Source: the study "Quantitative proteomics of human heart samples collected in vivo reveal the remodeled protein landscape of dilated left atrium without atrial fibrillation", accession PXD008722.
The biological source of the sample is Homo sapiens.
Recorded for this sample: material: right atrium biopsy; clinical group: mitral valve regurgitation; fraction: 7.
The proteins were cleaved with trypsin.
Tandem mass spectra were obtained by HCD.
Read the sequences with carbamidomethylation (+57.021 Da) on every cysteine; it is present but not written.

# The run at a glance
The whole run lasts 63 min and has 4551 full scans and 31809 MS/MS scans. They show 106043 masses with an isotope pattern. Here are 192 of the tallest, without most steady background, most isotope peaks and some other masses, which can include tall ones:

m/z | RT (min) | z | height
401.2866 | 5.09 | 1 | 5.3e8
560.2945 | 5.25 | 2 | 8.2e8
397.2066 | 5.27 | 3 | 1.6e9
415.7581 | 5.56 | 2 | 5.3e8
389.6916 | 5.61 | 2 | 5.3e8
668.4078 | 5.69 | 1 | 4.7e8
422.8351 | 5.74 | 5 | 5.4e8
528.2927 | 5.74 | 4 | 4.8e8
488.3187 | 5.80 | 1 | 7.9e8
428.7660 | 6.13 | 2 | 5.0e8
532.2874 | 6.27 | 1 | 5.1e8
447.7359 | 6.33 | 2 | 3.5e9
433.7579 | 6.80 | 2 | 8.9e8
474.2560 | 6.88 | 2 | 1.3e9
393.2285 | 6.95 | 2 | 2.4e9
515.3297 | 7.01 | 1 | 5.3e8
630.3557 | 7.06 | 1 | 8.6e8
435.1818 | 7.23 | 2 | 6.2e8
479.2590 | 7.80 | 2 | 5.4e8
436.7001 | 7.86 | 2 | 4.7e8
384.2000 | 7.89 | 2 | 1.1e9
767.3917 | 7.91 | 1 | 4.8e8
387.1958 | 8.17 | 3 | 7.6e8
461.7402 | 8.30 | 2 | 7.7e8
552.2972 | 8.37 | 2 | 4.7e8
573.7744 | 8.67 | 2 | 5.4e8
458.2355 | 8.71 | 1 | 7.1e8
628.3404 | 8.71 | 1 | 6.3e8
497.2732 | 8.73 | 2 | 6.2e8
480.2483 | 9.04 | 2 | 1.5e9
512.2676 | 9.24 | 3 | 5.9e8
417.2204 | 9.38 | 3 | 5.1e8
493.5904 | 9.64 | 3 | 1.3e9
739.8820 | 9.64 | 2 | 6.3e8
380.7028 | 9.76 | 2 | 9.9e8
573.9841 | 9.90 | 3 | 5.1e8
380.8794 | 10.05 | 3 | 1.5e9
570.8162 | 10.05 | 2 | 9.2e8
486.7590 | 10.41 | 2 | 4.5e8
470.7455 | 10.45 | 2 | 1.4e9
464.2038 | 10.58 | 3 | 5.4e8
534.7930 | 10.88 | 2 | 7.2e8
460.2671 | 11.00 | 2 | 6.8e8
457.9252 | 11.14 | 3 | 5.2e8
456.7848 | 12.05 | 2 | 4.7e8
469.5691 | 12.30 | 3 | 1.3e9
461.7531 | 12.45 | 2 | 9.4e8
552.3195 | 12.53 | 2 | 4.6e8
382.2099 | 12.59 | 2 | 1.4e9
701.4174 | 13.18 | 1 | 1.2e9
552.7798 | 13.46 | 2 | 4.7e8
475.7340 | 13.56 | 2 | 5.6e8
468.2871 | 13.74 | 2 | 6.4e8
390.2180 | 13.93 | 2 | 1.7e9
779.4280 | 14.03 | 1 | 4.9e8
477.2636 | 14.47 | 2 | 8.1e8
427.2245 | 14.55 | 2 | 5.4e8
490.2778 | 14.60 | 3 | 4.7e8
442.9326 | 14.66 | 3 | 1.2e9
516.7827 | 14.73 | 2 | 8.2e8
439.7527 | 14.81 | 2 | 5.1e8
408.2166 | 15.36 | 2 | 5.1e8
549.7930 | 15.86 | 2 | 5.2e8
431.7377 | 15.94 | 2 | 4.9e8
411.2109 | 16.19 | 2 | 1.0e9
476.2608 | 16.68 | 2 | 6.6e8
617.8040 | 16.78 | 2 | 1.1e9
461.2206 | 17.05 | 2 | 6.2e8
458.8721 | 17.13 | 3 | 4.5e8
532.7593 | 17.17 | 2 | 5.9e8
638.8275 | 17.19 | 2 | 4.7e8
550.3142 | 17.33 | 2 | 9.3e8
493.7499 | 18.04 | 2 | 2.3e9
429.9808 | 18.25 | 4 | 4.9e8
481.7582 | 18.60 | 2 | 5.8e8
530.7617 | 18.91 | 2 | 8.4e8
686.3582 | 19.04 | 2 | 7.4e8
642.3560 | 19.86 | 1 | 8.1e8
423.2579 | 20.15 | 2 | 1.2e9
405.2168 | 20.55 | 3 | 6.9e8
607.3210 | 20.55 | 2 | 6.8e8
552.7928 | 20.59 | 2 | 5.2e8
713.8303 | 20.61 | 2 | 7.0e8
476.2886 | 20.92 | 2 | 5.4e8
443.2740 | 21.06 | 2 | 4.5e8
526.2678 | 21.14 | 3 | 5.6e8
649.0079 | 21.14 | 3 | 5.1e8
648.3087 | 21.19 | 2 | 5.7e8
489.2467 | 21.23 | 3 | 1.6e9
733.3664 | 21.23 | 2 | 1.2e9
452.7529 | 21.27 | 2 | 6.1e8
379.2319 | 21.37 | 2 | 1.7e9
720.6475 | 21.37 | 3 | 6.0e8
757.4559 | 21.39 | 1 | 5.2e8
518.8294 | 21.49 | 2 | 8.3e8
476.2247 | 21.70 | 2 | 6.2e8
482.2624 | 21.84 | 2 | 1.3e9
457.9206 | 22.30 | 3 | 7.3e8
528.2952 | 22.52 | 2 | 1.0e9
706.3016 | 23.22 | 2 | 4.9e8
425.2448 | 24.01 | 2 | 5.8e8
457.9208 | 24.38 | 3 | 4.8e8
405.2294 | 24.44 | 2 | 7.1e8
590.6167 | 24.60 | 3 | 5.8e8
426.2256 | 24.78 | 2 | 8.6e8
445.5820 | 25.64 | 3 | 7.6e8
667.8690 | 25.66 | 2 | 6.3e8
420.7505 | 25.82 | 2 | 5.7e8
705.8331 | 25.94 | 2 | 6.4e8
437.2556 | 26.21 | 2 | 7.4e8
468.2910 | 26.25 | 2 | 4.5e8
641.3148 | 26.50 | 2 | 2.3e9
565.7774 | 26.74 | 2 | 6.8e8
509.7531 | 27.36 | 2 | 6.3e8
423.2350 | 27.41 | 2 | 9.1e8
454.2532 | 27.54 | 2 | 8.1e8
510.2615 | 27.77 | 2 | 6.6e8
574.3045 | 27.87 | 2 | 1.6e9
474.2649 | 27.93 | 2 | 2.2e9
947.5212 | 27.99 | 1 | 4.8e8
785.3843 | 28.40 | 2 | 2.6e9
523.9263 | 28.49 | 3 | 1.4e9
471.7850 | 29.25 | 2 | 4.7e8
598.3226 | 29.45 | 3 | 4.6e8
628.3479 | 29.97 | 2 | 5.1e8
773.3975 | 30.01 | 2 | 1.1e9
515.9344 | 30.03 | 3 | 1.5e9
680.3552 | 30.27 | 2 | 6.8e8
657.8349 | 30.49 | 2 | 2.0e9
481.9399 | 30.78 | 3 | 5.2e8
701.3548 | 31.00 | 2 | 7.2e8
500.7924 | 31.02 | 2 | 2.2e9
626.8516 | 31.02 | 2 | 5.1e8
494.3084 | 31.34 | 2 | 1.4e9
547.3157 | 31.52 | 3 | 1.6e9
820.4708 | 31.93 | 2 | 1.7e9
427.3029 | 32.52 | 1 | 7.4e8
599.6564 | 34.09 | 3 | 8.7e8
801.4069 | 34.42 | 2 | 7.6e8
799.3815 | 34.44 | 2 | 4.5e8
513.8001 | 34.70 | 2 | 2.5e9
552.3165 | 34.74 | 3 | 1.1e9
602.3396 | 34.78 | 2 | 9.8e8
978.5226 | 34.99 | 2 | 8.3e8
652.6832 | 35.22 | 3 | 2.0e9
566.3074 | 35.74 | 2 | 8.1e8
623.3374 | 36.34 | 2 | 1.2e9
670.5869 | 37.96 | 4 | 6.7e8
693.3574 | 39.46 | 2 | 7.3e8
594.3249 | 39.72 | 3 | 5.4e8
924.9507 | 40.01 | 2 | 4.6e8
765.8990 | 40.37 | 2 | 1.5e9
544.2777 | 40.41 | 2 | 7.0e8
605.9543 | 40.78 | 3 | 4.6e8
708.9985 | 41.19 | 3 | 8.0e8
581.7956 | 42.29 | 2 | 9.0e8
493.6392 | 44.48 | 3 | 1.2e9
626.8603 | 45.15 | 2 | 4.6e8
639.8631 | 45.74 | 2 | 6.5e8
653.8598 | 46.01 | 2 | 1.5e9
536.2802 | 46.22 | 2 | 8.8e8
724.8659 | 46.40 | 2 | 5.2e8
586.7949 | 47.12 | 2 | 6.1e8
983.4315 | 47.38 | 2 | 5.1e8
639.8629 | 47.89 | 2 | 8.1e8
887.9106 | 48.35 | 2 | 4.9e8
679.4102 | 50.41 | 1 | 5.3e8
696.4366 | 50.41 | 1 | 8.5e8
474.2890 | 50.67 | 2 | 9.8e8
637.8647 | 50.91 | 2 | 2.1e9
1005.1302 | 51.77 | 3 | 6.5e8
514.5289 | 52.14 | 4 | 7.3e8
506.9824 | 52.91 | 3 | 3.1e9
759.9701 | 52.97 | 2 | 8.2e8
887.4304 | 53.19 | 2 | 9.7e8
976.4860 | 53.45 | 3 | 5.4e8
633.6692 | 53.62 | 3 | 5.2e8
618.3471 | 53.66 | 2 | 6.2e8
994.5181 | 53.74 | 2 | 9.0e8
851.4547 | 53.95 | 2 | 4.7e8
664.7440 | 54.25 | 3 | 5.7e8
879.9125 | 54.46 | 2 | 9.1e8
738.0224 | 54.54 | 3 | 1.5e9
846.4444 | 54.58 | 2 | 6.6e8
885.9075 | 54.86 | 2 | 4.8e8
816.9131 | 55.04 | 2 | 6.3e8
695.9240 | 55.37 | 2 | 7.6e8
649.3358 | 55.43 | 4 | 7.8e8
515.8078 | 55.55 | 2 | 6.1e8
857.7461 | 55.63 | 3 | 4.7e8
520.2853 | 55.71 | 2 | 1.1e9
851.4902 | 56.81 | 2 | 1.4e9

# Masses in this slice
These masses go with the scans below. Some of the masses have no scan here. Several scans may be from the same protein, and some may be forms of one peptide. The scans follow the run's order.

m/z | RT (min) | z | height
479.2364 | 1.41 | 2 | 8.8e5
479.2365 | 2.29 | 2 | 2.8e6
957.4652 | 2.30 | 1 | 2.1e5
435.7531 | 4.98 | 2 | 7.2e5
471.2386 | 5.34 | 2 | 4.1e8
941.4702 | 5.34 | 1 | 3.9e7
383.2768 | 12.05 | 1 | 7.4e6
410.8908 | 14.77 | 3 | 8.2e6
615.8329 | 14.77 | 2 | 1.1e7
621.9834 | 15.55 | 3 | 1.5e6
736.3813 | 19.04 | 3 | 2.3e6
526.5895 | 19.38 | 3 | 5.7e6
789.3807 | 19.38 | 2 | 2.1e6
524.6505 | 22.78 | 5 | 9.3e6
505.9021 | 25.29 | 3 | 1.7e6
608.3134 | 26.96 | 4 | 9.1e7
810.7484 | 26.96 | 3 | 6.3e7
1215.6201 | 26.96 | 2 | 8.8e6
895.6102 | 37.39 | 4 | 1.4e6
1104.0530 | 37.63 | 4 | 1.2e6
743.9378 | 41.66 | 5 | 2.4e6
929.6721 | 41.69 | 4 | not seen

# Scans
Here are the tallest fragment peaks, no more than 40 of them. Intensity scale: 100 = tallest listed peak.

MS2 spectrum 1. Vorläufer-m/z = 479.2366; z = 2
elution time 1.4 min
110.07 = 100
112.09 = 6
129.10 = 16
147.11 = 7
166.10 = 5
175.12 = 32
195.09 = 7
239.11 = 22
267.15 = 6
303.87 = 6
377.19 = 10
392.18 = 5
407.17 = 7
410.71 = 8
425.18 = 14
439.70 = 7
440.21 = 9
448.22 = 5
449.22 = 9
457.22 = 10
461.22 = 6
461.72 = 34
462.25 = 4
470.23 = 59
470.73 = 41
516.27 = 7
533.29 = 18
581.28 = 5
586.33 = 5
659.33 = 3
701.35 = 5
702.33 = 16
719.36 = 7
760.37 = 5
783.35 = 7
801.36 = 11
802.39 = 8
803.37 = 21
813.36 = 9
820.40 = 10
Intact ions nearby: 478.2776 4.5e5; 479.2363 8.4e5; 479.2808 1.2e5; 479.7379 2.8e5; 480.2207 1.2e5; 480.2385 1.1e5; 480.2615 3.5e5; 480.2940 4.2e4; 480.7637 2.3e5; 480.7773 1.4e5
Match: HTADRW(+15.99)R
Assignment confidence: probable
Not ruled out: none in contention
Annotated peaks:
| m/z | ion |
|---|---|
| 110.07 | Imm-H |
| 470.23 | prec-18(2+) |
| 470.73 | prec-17(2+) |
| 175.12 | y_1 |
| 239.11 | b_2 |
| 803.37 | y_6-17 |
| 533.29 | y_3 |
| 702.33 | y_5-17 |
| 425.18 | b_4 |
| 377.19 | y_2 |
| 820.40 | y_6 |
| 410.71 | y_6(2+) |
| 802.39 | y_6-18 |
| 719.36 | y_5 |
| 783.35 | b_6 |
| 516.27 | y_3-17 |
| 407.17 | b_4-18 |
| 112.09 | Imm-R-17 |
| 581.28 | b_5 |
| 701.35 | y_5-18 |
| 392.18 | b_6(2+) |

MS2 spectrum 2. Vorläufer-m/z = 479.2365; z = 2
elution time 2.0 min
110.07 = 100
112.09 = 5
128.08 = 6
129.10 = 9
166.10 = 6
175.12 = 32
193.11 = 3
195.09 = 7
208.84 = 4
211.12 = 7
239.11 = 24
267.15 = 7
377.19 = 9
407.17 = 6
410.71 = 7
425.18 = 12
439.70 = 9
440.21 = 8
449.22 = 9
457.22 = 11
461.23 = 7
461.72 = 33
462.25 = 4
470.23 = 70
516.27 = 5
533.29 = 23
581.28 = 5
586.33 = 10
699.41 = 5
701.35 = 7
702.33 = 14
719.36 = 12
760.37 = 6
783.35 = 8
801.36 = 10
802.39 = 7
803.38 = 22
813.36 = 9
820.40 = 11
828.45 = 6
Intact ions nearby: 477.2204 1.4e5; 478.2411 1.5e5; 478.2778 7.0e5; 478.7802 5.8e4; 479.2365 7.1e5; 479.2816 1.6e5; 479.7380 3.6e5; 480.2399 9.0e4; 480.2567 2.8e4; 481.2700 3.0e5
Same precursor as scan 1. The peaks in common include that scan's b_5, b_6, y_1, y_2, y_3, y_5, y_6 and y_6(2+).
Match: HTADRW(+15.99)R
Assignment confidence: probable
Not ruled out: none in contention
Annotated peaks:
| m/z | ion |
|---|---|
| 110.07 | Imm-H |
| 470.23 | prec-18(2+) |
| 175.12 | y_1 |
| 239.11 | b_2 |
| 533.29 | y_3 |
| 803.38 | y_6-17 |
| 702.33 | y_5-17 |
| 425.18 | b_4 |
| 719.36 | y_5 |
| 820.40 | y_6 |
| 377.19 | y_2 |
| 783.35 | b_6 |
| 802.39 | y_6-18 |
| 410.71 | y_6(2+) |
| 701.35 | y_5-18 |
| 211.12 | a_2 |
| 407.17 | b_4-18 |
| 112.09 | Imm-R-17 |
| 516.27 | y_3-17 |
| 581.28 | b_5 |

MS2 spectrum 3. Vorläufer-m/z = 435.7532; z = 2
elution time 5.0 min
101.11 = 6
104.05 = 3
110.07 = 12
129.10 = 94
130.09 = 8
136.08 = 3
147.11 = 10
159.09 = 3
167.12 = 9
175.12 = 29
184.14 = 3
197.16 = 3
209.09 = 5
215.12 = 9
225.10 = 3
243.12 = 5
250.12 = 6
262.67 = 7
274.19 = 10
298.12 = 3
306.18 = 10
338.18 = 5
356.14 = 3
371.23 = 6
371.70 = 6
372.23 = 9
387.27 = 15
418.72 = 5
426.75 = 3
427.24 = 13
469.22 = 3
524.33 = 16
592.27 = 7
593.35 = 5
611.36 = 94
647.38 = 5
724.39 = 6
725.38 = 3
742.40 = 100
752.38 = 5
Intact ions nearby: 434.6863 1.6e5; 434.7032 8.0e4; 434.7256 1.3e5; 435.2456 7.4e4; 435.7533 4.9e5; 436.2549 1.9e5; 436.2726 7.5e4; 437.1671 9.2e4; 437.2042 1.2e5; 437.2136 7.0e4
Match: KMSHIVR
Assignment confidence: secure
Not ruled out: none in contention
Annotated peaks:
| m/z | ion |
|---|---|
| 742.40 | y_6 |
| 611.36 | y_5 |
| 175.12 | y_1 |
| 524.33 | y_4 |
| 387.27 | y_3 |
| 427.24 | prec-17(2+) |
| 110.07 | Imm-H |
| 306.18 | y_5(2+) |
| 274.19 | y_2 |
| 262.67 | y_4(2+) |
| 371.70 | y_6(2+) |
| 101.11 | a_1 |
| 724.39 | y_6-18 |
| 338.18 | int(SHI) |
| 593.35 | y_5-18 |
| 243.12 | b_2-17 |
| 725.38 | y_6-17 |
| 469.22 | int(MSHI) |
| 356.14 | int(MSH) |
| 104.05 | Imm-M |
| 225.10 | int(SH) |
| 426.75 | prec-18(2+) |

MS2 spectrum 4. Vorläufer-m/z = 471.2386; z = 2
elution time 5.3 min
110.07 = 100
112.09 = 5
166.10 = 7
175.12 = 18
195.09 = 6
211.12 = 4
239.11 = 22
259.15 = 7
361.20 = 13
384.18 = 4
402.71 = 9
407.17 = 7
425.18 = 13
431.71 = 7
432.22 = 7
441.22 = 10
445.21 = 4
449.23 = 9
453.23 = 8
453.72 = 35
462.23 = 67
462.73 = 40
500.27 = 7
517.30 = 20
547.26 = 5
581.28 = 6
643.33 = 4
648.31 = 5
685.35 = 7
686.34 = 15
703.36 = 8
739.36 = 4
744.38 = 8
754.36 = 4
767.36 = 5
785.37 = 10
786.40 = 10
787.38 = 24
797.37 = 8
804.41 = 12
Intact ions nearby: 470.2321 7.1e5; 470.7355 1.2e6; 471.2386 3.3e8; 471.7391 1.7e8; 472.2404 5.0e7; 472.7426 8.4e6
Compared with scan 2, this peptide measures about 16.00 Da lighter. Recurring here: that scan's b_2, b_4, b_5 and y_1. Shifted by that mass: that scan's b_6 to 767.36, y_2 to 361.20, y_3 to 517.30, y_5 to 703.36, y_6 to 804.41.
Match: HTADRWR
Assignment confidence: secure
Not ruled out: none in contention
Annotated peaks:
| m/z | ion |
|---|---|
| 110.07 | Imm-H |
| 462.23 | prec-18(2+) |
| 462.73 | prec-17(2+) |
| 787.38 | y_6-17 |
| 239.11 | b_2 |
| 517.30 | y_3 |
| 175.12 | y_1 |
| 686.34 | y_5-17 |
| 361.20 | y_2 |
| 425.18 | b_4 |
| 804.41 | y_6 |
| 786.40 | y_6-18 |
| 402.71 | y_6(2+) |
| 703.36 | y_5 |
| 500.27 | y_3-17 |
| 407.17 | b_4-18 |
| 685.35 | y_5-18 |
| 581.28 | b_5 |
| 767.36 | b_6 |
| 112.09 | Imm-R-17 |
| 211.12 | a_2 |
| 739.36 | a_6 |
| 384.18 | b_6(2+) |

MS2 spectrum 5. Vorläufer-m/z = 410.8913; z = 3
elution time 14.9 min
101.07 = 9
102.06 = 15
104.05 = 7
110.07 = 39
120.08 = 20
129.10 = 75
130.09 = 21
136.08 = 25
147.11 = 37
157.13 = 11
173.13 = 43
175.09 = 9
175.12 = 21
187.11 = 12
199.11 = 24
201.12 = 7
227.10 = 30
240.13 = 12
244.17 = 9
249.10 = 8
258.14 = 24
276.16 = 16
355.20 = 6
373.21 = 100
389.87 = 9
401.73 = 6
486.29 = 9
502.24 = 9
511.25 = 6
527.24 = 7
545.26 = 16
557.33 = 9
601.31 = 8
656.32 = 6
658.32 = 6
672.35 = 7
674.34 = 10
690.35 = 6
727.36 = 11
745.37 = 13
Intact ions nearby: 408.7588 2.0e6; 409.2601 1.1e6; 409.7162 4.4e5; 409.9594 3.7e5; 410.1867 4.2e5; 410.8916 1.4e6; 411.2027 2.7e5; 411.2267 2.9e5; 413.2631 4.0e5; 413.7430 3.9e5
Match: SLKESEALPEK
Assignment confidence: secure
Not ruled out: none in contention
Annotated peaks:
| m/z | ion |
|---|---|
| 373.21 | y_3 |
| 129.10 | y_1-18 |
| 173.13 | a_2 |
| 147.11 | y_1 |
| 227.10 | int(PE) |
| 258.14 | y_2-18 |
| 199.11 | int(PE-28) |
| 130.09 | y_1-17 |
| 276.16 | y_2 |
| 102.06 | Imm-E |
| 745.37 | b_7 |
| 187.11 | y_3(2+) |
| 727.36 | b_7-18 |
| 674.34 | b_6 |
| 486.29 | y_4 |
| 557.33 | y_5 |
| 201.12 | b_2 |
| 355.20 | y_3-18 |
| 656.32 | b_6-18 |

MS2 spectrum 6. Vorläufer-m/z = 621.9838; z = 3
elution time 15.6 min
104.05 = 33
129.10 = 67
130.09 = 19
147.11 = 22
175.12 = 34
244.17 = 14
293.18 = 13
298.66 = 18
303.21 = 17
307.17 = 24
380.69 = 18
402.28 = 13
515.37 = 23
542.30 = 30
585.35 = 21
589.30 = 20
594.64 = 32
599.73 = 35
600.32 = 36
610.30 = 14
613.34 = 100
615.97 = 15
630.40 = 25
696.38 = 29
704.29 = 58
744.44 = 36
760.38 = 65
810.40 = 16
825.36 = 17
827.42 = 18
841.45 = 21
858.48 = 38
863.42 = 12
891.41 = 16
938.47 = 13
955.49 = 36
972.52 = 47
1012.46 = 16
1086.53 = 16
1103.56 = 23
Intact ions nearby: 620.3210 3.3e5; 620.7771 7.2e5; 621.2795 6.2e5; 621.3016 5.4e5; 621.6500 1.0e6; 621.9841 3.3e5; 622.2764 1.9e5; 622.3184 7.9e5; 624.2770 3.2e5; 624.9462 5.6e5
Match: LRASNAM(+15.99)MNNNDLVRK picked at isotope +1
Assignment confidence: secure
Not ruled out: none in contention
Annotated peaks:
| m/z | ion |
|---|---|
| 613.34 | b_6 |
| 129.10 | y_1-18 |
| 760.38 | b_7 |
| 972.52 | y_8 |
| 858.48 | y_7 |
| 744.44 | y_6 |
| 600.32 | prec-64(3+) |
| 955.49 | y_8-17 |
| 104.05 | Imm-M |
| 542.30 | b_5 |
| 696.38 | b_7-64 |
| 630.40 | y_5 |
| 307.17 | b_6(2+) |
| 1103.56 | y_9 |
| 515.37 | y_4 |
| 147.11 | y_1 |
| 585.35 | a_6 |
| 841.45 | y_7-17 |
| 130.09 | y_1-17 |
| 827.42 | b_8-64 |
| 298.66 | b_6-17(2+) |
| 380.69 | b_7(2+) |
| 303.21 | y_2 |
| 891.41 | b_8 |
| 1086.53 | y_9-17 |
| 615.97 | prec-17(3+) |
| 402.28 | y_3 |
| 863.42 | a_8 |

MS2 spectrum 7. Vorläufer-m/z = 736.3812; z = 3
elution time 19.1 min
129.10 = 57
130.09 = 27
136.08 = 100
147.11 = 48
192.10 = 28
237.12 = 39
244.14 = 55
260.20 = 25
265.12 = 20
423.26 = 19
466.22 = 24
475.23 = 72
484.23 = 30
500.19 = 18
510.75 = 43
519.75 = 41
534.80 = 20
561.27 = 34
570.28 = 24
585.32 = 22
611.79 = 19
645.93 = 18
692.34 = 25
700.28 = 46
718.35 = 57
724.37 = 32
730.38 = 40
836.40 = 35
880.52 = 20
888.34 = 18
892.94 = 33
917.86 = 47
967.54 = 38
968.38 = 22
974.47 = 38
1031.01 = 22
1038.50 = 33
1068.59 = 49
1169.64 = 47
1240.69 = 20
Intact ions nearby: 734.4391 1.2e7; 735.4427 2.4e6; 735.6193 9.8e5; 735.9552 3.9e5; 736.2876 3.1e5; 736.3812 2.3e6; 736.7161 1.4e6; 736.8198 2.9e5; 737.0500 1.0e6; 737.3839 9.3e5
Match: SHRVPDSSTATTSSKEIYLK
Assignment confidence: secure
Not ruled out: none in contention
Annotated peaks:
| m/z | ion |
|---|---|
| 136.08 | Imm-Y |
| 475.23 | b_9-18(2+) |
| 129.10 | y_1-18 |
| 1068.59 | y_9 |
| 147.11 | y_1 |
| 1169.64 | y_10 |
| 510.75 | b_10-18(2+) |
| 519.75 | b_10(2+) |
| 730.38 | prec-18(3+) |
| 967.54 | y_8 |
| 974.47 | b_18(2+) |
| 836.40 | b_16(2+) |
| 561.27 | b_11-18(2+) |
| 1038.50 | b_10 |
| 892.94 | b_17(2+) |
| 484.23 | b_9(2+) |
| 130.09 | y_1-17 |
| 260.20 | y_2 |
| 692.34 | b_6 |
| 570.28 | b_11(2+) |
| 1031.01 | b_19(2+) |
| 585.32 | y_10(2+) |
| 534.80 | y_9(2+) |
| 880.52 | y_7 |
| 611.79 | b_12-18(2+) |
| 423.26 | y_3 |

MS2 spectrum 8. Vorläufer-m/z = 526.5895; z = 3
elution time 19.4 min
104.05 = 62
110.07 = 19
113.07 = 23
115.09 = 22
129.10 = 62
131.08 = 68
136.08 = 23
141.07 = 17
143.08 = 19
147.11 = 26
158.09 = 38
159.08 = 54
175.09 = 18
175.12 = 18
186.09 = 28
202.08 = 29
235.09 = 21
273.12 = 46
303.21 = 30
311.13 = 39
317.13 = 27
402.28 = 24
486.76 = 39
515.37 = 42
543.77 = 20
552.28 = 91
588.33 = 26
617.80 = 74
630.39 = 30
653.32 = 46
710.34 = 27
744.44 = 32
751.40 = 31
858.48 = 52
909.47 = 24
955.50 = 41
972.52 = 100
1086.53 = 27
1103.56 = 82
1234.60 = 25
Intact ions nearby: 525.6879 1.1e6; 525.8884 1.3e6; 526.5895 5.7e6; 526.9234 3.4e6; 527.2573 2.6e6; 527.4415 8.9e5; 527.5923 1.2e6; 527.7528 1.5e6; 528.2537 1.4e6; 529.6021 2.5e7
Match: ASNAMMNNNDLVRK
Assignment confidence: secure
Not ruled out: none in contention
Annotated peaks:
| m/z | ion |
|---|---|
| 972.52 | y_8 |
| 552.28 | y_9(2+) |
| 1103.56 | y_9 |
| 617.80 | y_10(2+) |
| 131.08 | a_2 |
| 129.10 | y_1-18 |
| 104.05 | Imm-M |
| 159.08 | b_2 |
| 858.48 | y_7 |
| 273.12 | b_3 |
| 653.32 | y_11(2+) |
| 515.37 | y_4 |
| 955.50 | y_8-17 |
| 486.76 | y_8(2+) |
| 158.09 | int(NA-28) |
| 744.44 | y_6 |
| 303.21 | y_2 |
| 630.39 | y_5 |
| 202.08 | int(SN) |
| 186.09 | int(NA) |
| 317.13 | int(NAM) |
| 1086.53 | y_9-17 |
| 710.34 | y_12(2+) |
| 147.11 | y_1 |
| 1234.60 | y_10 |
| 402.28 | y_3 |
| 543.77 | y_9-17(2+) |
| 141.07 | b_2-18 |

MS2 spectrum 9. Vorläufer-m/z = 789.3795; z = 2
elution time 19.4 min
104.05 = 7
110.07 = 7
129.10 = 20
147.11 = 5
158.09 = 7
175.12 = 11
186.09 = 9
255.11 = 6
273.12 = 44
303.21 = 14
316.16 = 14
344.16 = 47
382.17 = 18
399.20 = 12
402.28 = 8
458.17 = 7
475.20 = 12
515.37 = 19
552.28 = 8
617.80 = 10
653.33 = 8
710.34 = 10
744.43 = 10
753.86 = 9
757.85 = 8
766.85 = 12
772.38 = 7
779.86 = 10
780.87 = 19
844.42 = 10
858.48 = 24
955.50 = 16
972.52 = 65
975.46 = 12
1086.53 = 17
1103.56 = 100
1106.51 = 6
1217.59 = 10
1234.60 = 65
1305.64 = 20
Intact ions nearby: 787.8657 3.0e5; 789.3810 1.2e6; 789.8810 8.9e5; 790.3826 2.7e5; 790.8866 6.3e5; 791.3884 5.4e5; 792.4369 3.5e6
The same neutral mass as scan 8, at another charge and at about the same time. The peaks in common include that scan's y_7, y_8, y_9, y_9(2+), y_10, y_10(2+), y_11(2+) and y_12(2+).
Match: ASNAMMNNNDLVRK
Assignment confidence: secure
Not ruled out: none in contention
Annotated peaks:
| m/z | ion |
|---|---|
| 1103.56 | y_9 |
| 972.52 | y_8 |
| 1234.60 | y_10 |
| 344.16 | b_4 |
| 273.12 | b_3 |
| 858.48 | y_7 |
| 129.10 | y_1-18 |
| 1305.64 | y_11 |
| 780.87 | prec-17(2+) |
| 515.37 | y_4 |
| 1086.53 | y_9-17 |
| 955.50 | y_8-17 |
| 303.21 | y_2 |
| 316.16 | a_4 |
| 475.20 | b_5 |
| 744.43 | y_6 |
| 617.80 | y_10(2+) |
| 710.34 | y_12(2+) |
| 186.09 | int(NA) |
| 753.86 | y_13(2+) |
| 653.33 | y_11(2+) |
| 402.28 | y_3 |
| 552.28 | y_9(2+) |
| 458.17 | b_5-17 |
| 104.05 | Imm-M |
| 158.09 | int(NA-28) |
| 255.11 | b_3-18 |
| 147.11 | y_1 |

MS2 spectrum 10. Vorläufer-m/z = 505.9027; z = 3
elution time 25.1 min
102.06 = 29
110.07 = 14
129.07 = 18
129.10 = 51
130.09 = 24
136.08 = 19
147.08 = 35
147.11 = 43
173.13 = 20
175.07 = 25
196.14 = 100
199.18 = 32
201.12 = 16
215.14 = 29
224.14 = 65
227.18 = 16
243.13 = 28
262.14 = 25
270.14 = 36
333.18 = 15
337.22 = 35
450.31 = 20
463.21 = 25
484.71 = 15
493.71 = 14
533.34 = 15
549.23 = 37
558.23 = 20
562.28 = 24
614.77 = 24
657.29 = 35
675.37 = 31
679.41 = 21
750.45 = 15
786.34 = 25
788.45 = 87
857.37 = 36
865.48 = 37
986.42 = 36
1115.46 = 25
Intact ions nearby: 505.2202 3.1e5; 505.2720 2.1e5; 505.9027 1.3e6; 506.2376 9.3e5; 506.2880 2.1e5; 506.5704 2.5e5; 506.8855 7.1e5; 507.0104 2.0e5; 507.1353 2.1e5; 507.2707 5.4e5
Match: SSLLEEAEGHSNDK
Assignment confidence: secure
Not ruled out: none in contention
Annotated peaks:
| m/z | ion |
|---|---|
| 129.10 | y_1-18 |
| 147.11 | y_1 |
| 549.23 | y_10-18(2+) |
| 857.37 | y_8 |
| 986.42 | y_9 |
| 270.14 | b_3-18 |
| 657.29 | y_6 |
| 147.08 | a_2 |
| 199.18 | int(LL-28) |
| 215.14 | int(LE-28) |
| 102.06 | Imm-E |
| 243.13 | int(LE) |
| 1115.46 | y_10 |
| 175.07 | b_2 |
| 262.14 | y_2 |
| 786.34 | y_7 |
| 463.21 | y_4 |
| 130.09 | y_1-17 |
| 614.77 | y_11(2+) |
| 173.13 | int(SL-28) |
| 558.23 | y_10(2+) |
| 227.18 | int(LL) |
| 201.12 | int(SL) |
| 484.71 | y_9-18(2+) |
| 110.07 | Imm-H |
| 493.71 | y_9(2+) |

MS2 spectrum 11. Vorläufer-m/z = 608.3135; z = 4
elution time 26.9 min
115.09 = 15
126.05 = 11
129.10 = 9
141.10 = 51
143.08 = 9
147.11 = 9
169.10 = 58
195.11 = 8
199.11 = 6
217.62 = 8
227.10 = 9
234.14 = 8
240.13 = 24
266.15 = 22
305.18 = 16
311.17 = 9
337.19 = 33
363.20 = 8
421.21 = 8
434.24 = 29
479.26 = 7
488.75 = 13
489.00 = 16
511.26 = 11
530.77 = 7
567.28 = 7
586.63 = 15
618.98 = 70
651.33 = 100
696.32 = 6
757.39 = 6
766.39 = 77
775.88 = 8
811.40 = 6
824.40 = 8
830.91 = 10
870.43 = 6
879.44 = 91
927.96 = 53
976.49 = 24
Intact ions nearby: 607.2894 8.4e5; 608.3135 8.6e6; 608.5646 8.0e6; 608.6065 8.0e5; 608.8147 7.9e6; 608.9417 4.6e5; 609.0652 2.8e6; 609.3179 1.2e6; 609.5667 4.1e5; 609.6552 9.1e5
Match: AAPAPAPPPEPERPKEVEFDASK
Assignment confidence: secure
Not ruled out: none in contention
Annotated peaks:
| m/z | ion |
|---|---|
| 651.33 | y_17(3+) |
| 879.44 | y_15(2+) |
| 766.39 | y_13(2+) |
| 618.98 | y_16(3+) |
| 169.10 | int(AP) |
| 927.96 | y_16(2+) |
| 141.10 | int(AP-28) |
| 337.19 | int(APAP) |
| 434.24 | int(PAPAP) |
| 976.49 | y_17(2+) |
| 240.13 | b_3 |
| 266.15 | int(PAP) |
| 305.18 | y_3 |
| 115.09 | a_2 |
| 586.63 | y_15(3+) |
| 511.26 | y_13(3+) |
| 830.91 | y_14(2+) |
| 311.17 | b_4 |
| 147.11 | y_1 |
| 227.10 | int(PE) |
| 129.10 | y_1-18 |
| 143.08 | b_2 |
| 234.14 | y_2 |
| 363.20 | int(PAPP) |
| 195.11 | int(PP) |
| 421.21 | int(PPPE) |
| 479.26 | b_6 |
| 567.28 | y_5 |
| 757.39 | y_13-18(2+) |
| 870.43 | y_15-18(2+) |
| 696.32 | y_6 |
| 199.11 | int(PE-28) |

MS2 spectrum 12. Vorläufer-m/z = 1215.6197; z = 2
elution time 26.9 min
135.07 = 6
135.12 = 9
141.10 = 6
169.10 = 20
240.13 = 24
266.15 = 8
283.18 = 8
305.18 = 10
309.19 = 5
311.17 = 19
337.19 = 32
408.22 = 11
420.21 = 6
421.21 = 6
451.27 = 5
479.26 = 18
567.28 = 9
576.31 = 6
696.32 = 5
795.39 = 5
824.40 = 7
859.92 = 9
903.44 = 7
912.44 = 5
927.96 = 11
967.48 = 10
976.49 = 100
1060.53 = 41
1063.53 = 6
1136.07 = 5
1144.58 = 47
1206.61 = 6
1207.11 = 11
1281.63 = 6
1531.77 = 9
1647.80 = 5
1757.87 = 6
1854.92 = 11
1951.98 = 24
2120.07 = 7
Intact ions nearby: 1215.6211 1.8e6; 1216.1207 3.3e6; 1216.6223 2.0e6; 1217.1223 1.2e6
The same neutral mass as scan 11, at another charge and at about the same time. Shared peaks include scan 11's b_3, b_4, b_6, y_3, y_5, y_6, y_16(2+) and y_17(2+).
Match: AAPAPAPPPEPERPKEVEFDASK
Assignment confidence: secure
Not ruled out: none in contention
Annotated peaks:
| m/z | ion |
|---|---|
| 976.49 | y_17(2+) |
| 1144.58 | y_21(2+) |
| 1060.53 | y_19(2+) |
| 337.19 | int(APAP) |
| 240.13 | b_3 |
| 1951.98 | y_17 |
| 169.10 | int(AP) |
| 311.17 | b_4 |
| 479.26 | b_6 |
| 1854.92 | y_16 |
| 1207.11 | prec-17(2+) |
| 927.96 | y_16(2+) |
| 408.22 | b_5 |
| 305.18 | y_3 |
| 967.48 | y_17-18(2+) |
| 1531.77 | y_13 |
| 567.28 | y_5 |
| 283.18 | a_4 |
| 266.15 | int(PAP) |
| 2120.07 | y_19 |
| 1206.61 | prec-18(2+) |
| 141.10 | int(AP-28) |
| 421.21 | int(PPPE) |
| 1757.87 | y_15 |
| 1063.53 | b_20(2+) |
| 420.21 | y_4 |
| 576.31 | b_7 |
| 451.27 | a_6 |
| 795.39 | y_7 |
| 696.32 | y_6 |
| 1136.07 | y_21-17(2+) |

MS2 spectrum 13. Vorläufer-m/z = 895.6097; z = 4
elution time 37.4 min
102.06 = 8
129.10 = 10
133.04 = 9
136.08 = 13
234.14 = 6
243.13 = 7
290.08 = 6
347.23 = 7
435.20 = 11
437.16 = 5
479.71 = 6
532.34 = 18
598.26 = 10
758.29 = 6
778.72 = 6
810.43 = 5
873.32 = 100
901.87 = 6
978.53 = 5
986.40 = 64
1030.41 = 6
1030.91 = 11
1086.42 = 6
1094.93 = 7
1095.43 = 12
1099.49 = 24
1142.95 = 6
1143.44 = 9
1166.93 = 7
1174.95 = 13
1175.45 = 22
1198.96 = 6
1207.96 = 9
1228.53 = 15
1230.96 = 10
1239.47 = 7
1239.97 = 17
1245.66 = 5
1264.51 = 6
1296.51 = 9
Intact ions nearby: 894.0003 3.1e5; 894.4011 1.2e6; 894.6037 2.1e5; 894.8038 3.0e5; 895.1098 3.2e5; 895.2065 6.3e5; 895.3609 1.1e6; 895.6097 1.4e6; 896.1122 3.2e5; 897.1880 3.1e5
Match: RYDYCDILECEEECM(+15.99)HCSGENYDGKISK picked at isotope +3
Assignment confidence: probable
Not ruled out: none in contention
Annotated peaks:
| m/z | ion |
|---|---|
| 873.32 | b_6 |
| 986.40 | b_7 |
| 1099.49 | b_8 |
| 1175.45 | y_19(2+)+i |
| 532.34 | y_5 |
| 1239.97 | y_20(2+)+i |
| 1228.53 | b_9 |
| 1174.95 | y_19(2+) |
| 136.08 | Imm-Y |
| 1095.43 | y_18(2+)+i |
| 1030.91 | y_17(2+)+i |
| 435.20 | b_3 |
| 1230.96 | y_20-17(2+) |
| 129.10 | y_1-18 |
| 598.26 | b_4 |
| 133.04 | Imm-C(cam) |
| 1143.44 | y_19-64(2+)+i |
| 102.06 | Imm-E |
| 347.23 | y_3 |
| 1094.93 | y_18(2+) |
| 243.13 | int(LE) |
| 1239.47 | y_20(2+) |
| 290.08 | int(EC) |
| 758.29 | b_5 |
| 1086.42 | y_26(3+) |
| 1142.95 | y_19-64(2+) |
| 1030.41 | y_17(2+) |
| 234.14 | y_2 |
| 810.43 | y_7 |
| 437.16 | b_6(2+) |

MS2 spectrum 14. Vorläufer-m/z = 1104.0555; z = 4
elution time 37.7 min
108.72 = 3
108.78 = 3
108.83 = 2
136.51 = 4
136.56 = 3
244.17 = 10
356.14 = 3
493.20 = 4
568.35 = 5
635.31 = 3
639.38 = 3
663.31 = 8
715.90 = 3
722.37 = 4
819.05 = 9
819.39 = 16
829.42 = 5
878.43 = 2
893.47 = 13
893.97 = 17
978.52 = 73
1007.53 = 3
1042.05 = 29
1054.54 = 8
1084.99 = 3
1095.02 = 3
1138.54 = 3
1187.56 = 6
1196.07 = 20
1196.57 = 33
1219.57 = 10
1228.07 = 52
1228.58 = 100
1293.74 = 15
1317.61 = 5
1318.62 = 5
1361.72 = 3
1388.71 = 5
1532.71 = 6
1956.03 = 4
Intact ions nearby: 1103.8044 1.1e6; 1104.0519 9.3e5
Match: not identified

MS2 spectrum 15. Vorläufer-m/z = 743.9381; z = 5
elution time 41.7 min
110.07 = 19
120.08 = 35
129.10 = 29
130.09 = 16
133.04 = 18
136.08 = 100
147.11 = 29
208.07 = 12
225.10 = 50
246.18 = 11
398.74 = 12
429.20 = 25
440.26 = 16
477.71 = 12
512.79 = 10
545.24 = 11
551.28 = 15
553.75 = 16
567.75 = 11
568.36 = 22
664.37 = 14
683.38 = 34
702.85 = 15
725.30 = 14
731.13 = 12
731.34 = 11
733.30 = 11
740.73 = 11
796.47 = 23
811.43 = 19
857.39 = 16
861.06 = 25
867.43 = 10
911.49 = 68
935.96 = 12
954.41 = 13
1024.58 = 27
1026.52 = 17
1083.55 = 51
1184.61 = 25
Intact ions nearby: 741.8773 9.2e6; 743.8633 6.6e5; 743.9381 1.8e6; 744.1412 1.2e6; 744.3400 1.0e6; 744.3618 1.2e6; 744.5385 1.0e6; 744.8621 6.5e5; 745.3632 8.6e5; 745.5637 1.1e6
Match: SHNKQFDNYGEEFTM(+15.99)HDTIGCYLDIDKGHVK picked at isotope +1
Assignment confidence: secure
Not ruled out: none in contention
Annotated peaks:
| m/z | ion |
|---|---|
| 136.08 | Imm-Y |
| 911.49 | y_8 |
| 225.10 | b_2 |
| 120.08 | Imm-F |
| 683.38 | y_6 |
| 129.10 | y_1-18 |
| 147.11 | y_1 |
| 1024.58 | y_9 |
| 429.20 | b_7(2+) |
| 861.06 | y_22(3+) |
| 796.47 | y_7 |
| 568.36 | y_5 |
| 110.07 | Imm-H |
| 133.04 | Imm-C(cam) |
| 130.09 | y_1-17 |
| 440.26 | y_4 |
| 857.39 | b_7 |
| 702.85 | y_12(2+) |
| 725.30 | b_12(2+) |
| 954.41 | b_8-17 |
| 935.96 | y_16(2+) |
| 477.71 | b_8-17(2+) |
| 398.74 | y_7(2+) |
| 733.30 | b_18(3+) |
| 246.18 | y_2 |
| 567.75 | b_9(2+) |
| 867.43 | y_15(2+) |
| 512.79 | y_9(2+) |

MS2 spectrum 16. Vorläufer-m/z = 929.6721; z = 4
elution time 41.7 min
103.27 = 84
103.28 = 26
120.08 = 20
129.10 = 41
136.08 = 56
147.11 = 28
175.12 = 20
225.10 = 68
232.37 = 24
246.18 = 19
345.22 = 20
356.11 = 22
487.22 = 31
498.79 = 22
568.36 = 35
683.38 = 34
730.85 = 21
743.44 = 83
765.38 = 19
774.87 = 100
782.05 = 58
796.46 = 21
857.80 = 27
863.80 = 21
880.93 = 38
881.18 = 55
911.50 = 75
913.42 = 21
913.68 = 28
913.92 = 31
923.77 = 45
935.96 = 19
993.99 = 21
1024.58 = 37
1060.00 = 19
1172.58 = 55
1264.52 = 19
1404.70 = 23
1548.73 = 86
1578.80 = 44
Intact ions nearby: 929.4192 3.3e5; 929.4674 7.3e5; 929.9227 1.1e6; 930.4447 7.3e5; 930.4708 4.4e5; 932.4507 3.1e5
Match: SHNKQFDNYGEEFTM(+15.99)HDTIGCYLDIDKGHVK picked at isotope +1
Assignment confidence: probable
Not ruled out: none in contention
Annotated peaks:
| m/z | ion |
|---|---|
| 911.50 | y_8 |
| 225.10 | b_2 |
| 136.08 | Imm-Y |
| 129.10 | y_1-18 |
| 1024.58 | y_9 |
| 568.36 | y_5 |
| 683.38 | y_6 |
| 913.68 | prec-64(4+)+i |
| 147.11 | y_1 |
| 1404.70 | y_12 |
| 913.42 | prec-64(4+) |
| 120.08 | Imm-F |
| 1060.00 | y_18(2+) |
| 935.96 | y_16(2+) |
| 1264.52 | b_21(2+) |
| 246.18 | y_2 |

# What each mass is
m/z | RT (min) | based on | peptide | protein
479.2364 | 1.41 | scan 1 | HTADRW(+15.99)R | HSPB1
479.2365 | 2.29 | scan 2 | HTADRW(+15.99)R | HSPB1
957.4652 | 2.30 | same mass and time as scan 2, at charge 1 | HTADRW(+15.99)R | HSPB1
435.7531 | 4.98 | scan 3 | KMSHIVR | SPHKAP
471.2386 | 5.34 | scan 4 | HTADRWR | HSPB1
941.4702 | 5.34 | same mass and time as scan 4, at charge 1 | HTADRWR | HSPB1
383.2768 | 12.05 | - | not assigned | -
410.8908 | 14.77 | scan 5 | SLKESEALPEK | CAVIN1
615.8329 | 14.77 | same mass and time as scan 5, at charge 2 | SLKESEALPEK | CAVIN1
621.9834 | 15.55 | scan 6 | LRASNAM(+15.99)MNNNDLVRK picked at isotope +1 | TMOD1
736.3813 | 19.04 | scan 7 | SHRVPDSSTATTSSKEIYLK | SPHKAP
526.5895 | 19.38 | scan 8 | ASNAMMNNNDLVRK | TMOD1
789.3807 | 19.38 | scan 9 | ASNAMMNNNDLVRK | TMOD1
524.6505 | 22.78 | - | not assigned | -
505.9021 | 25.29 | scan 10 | SSLLEEAEGHSNDK | SPHKAP
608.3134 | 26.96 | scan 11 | AAPAPAPPPEPERPKEVEFDASK | MYL3
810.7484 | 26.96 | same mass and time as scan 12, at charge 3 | AAPAPAPPPEPERPKEVEFDASK | MYL3
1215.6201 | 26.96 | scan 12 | AAPAPAPPPEPERPKEVEFDASK | MYL3
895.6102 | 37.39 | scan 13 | RYDYCDILECEEECM(+15.99)HCSGENYDGKISK picked at isotope +3 | PLG
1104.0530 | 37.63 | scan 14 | not assigned | -
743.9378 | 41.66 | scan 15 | SHNKQFDNYGEEFTM(+15.99)HDTIGCYLDIDKGHVK picked at isotope +1 | DDX1
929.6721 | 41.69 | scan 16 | SHNKQFDNYGEEFTM(+15.99)HDTIGCYLDIDKGHVK picked at isotope +1 | DDX1

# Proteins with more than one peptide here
- Scans 3, 7 and 10: 3 peptides of A-kinase anchor protein SPHKAP (SPHKAP, Q2M3C7). These scans cover residues 723-729, 817-836 and 1450-1463 of its 1700 residues.
- Scans 6, 8 and 9: 2 peptides of Tropomodulin-1 (TMOD1, P28289). These scans cover residues 326-341 of its 359 residues.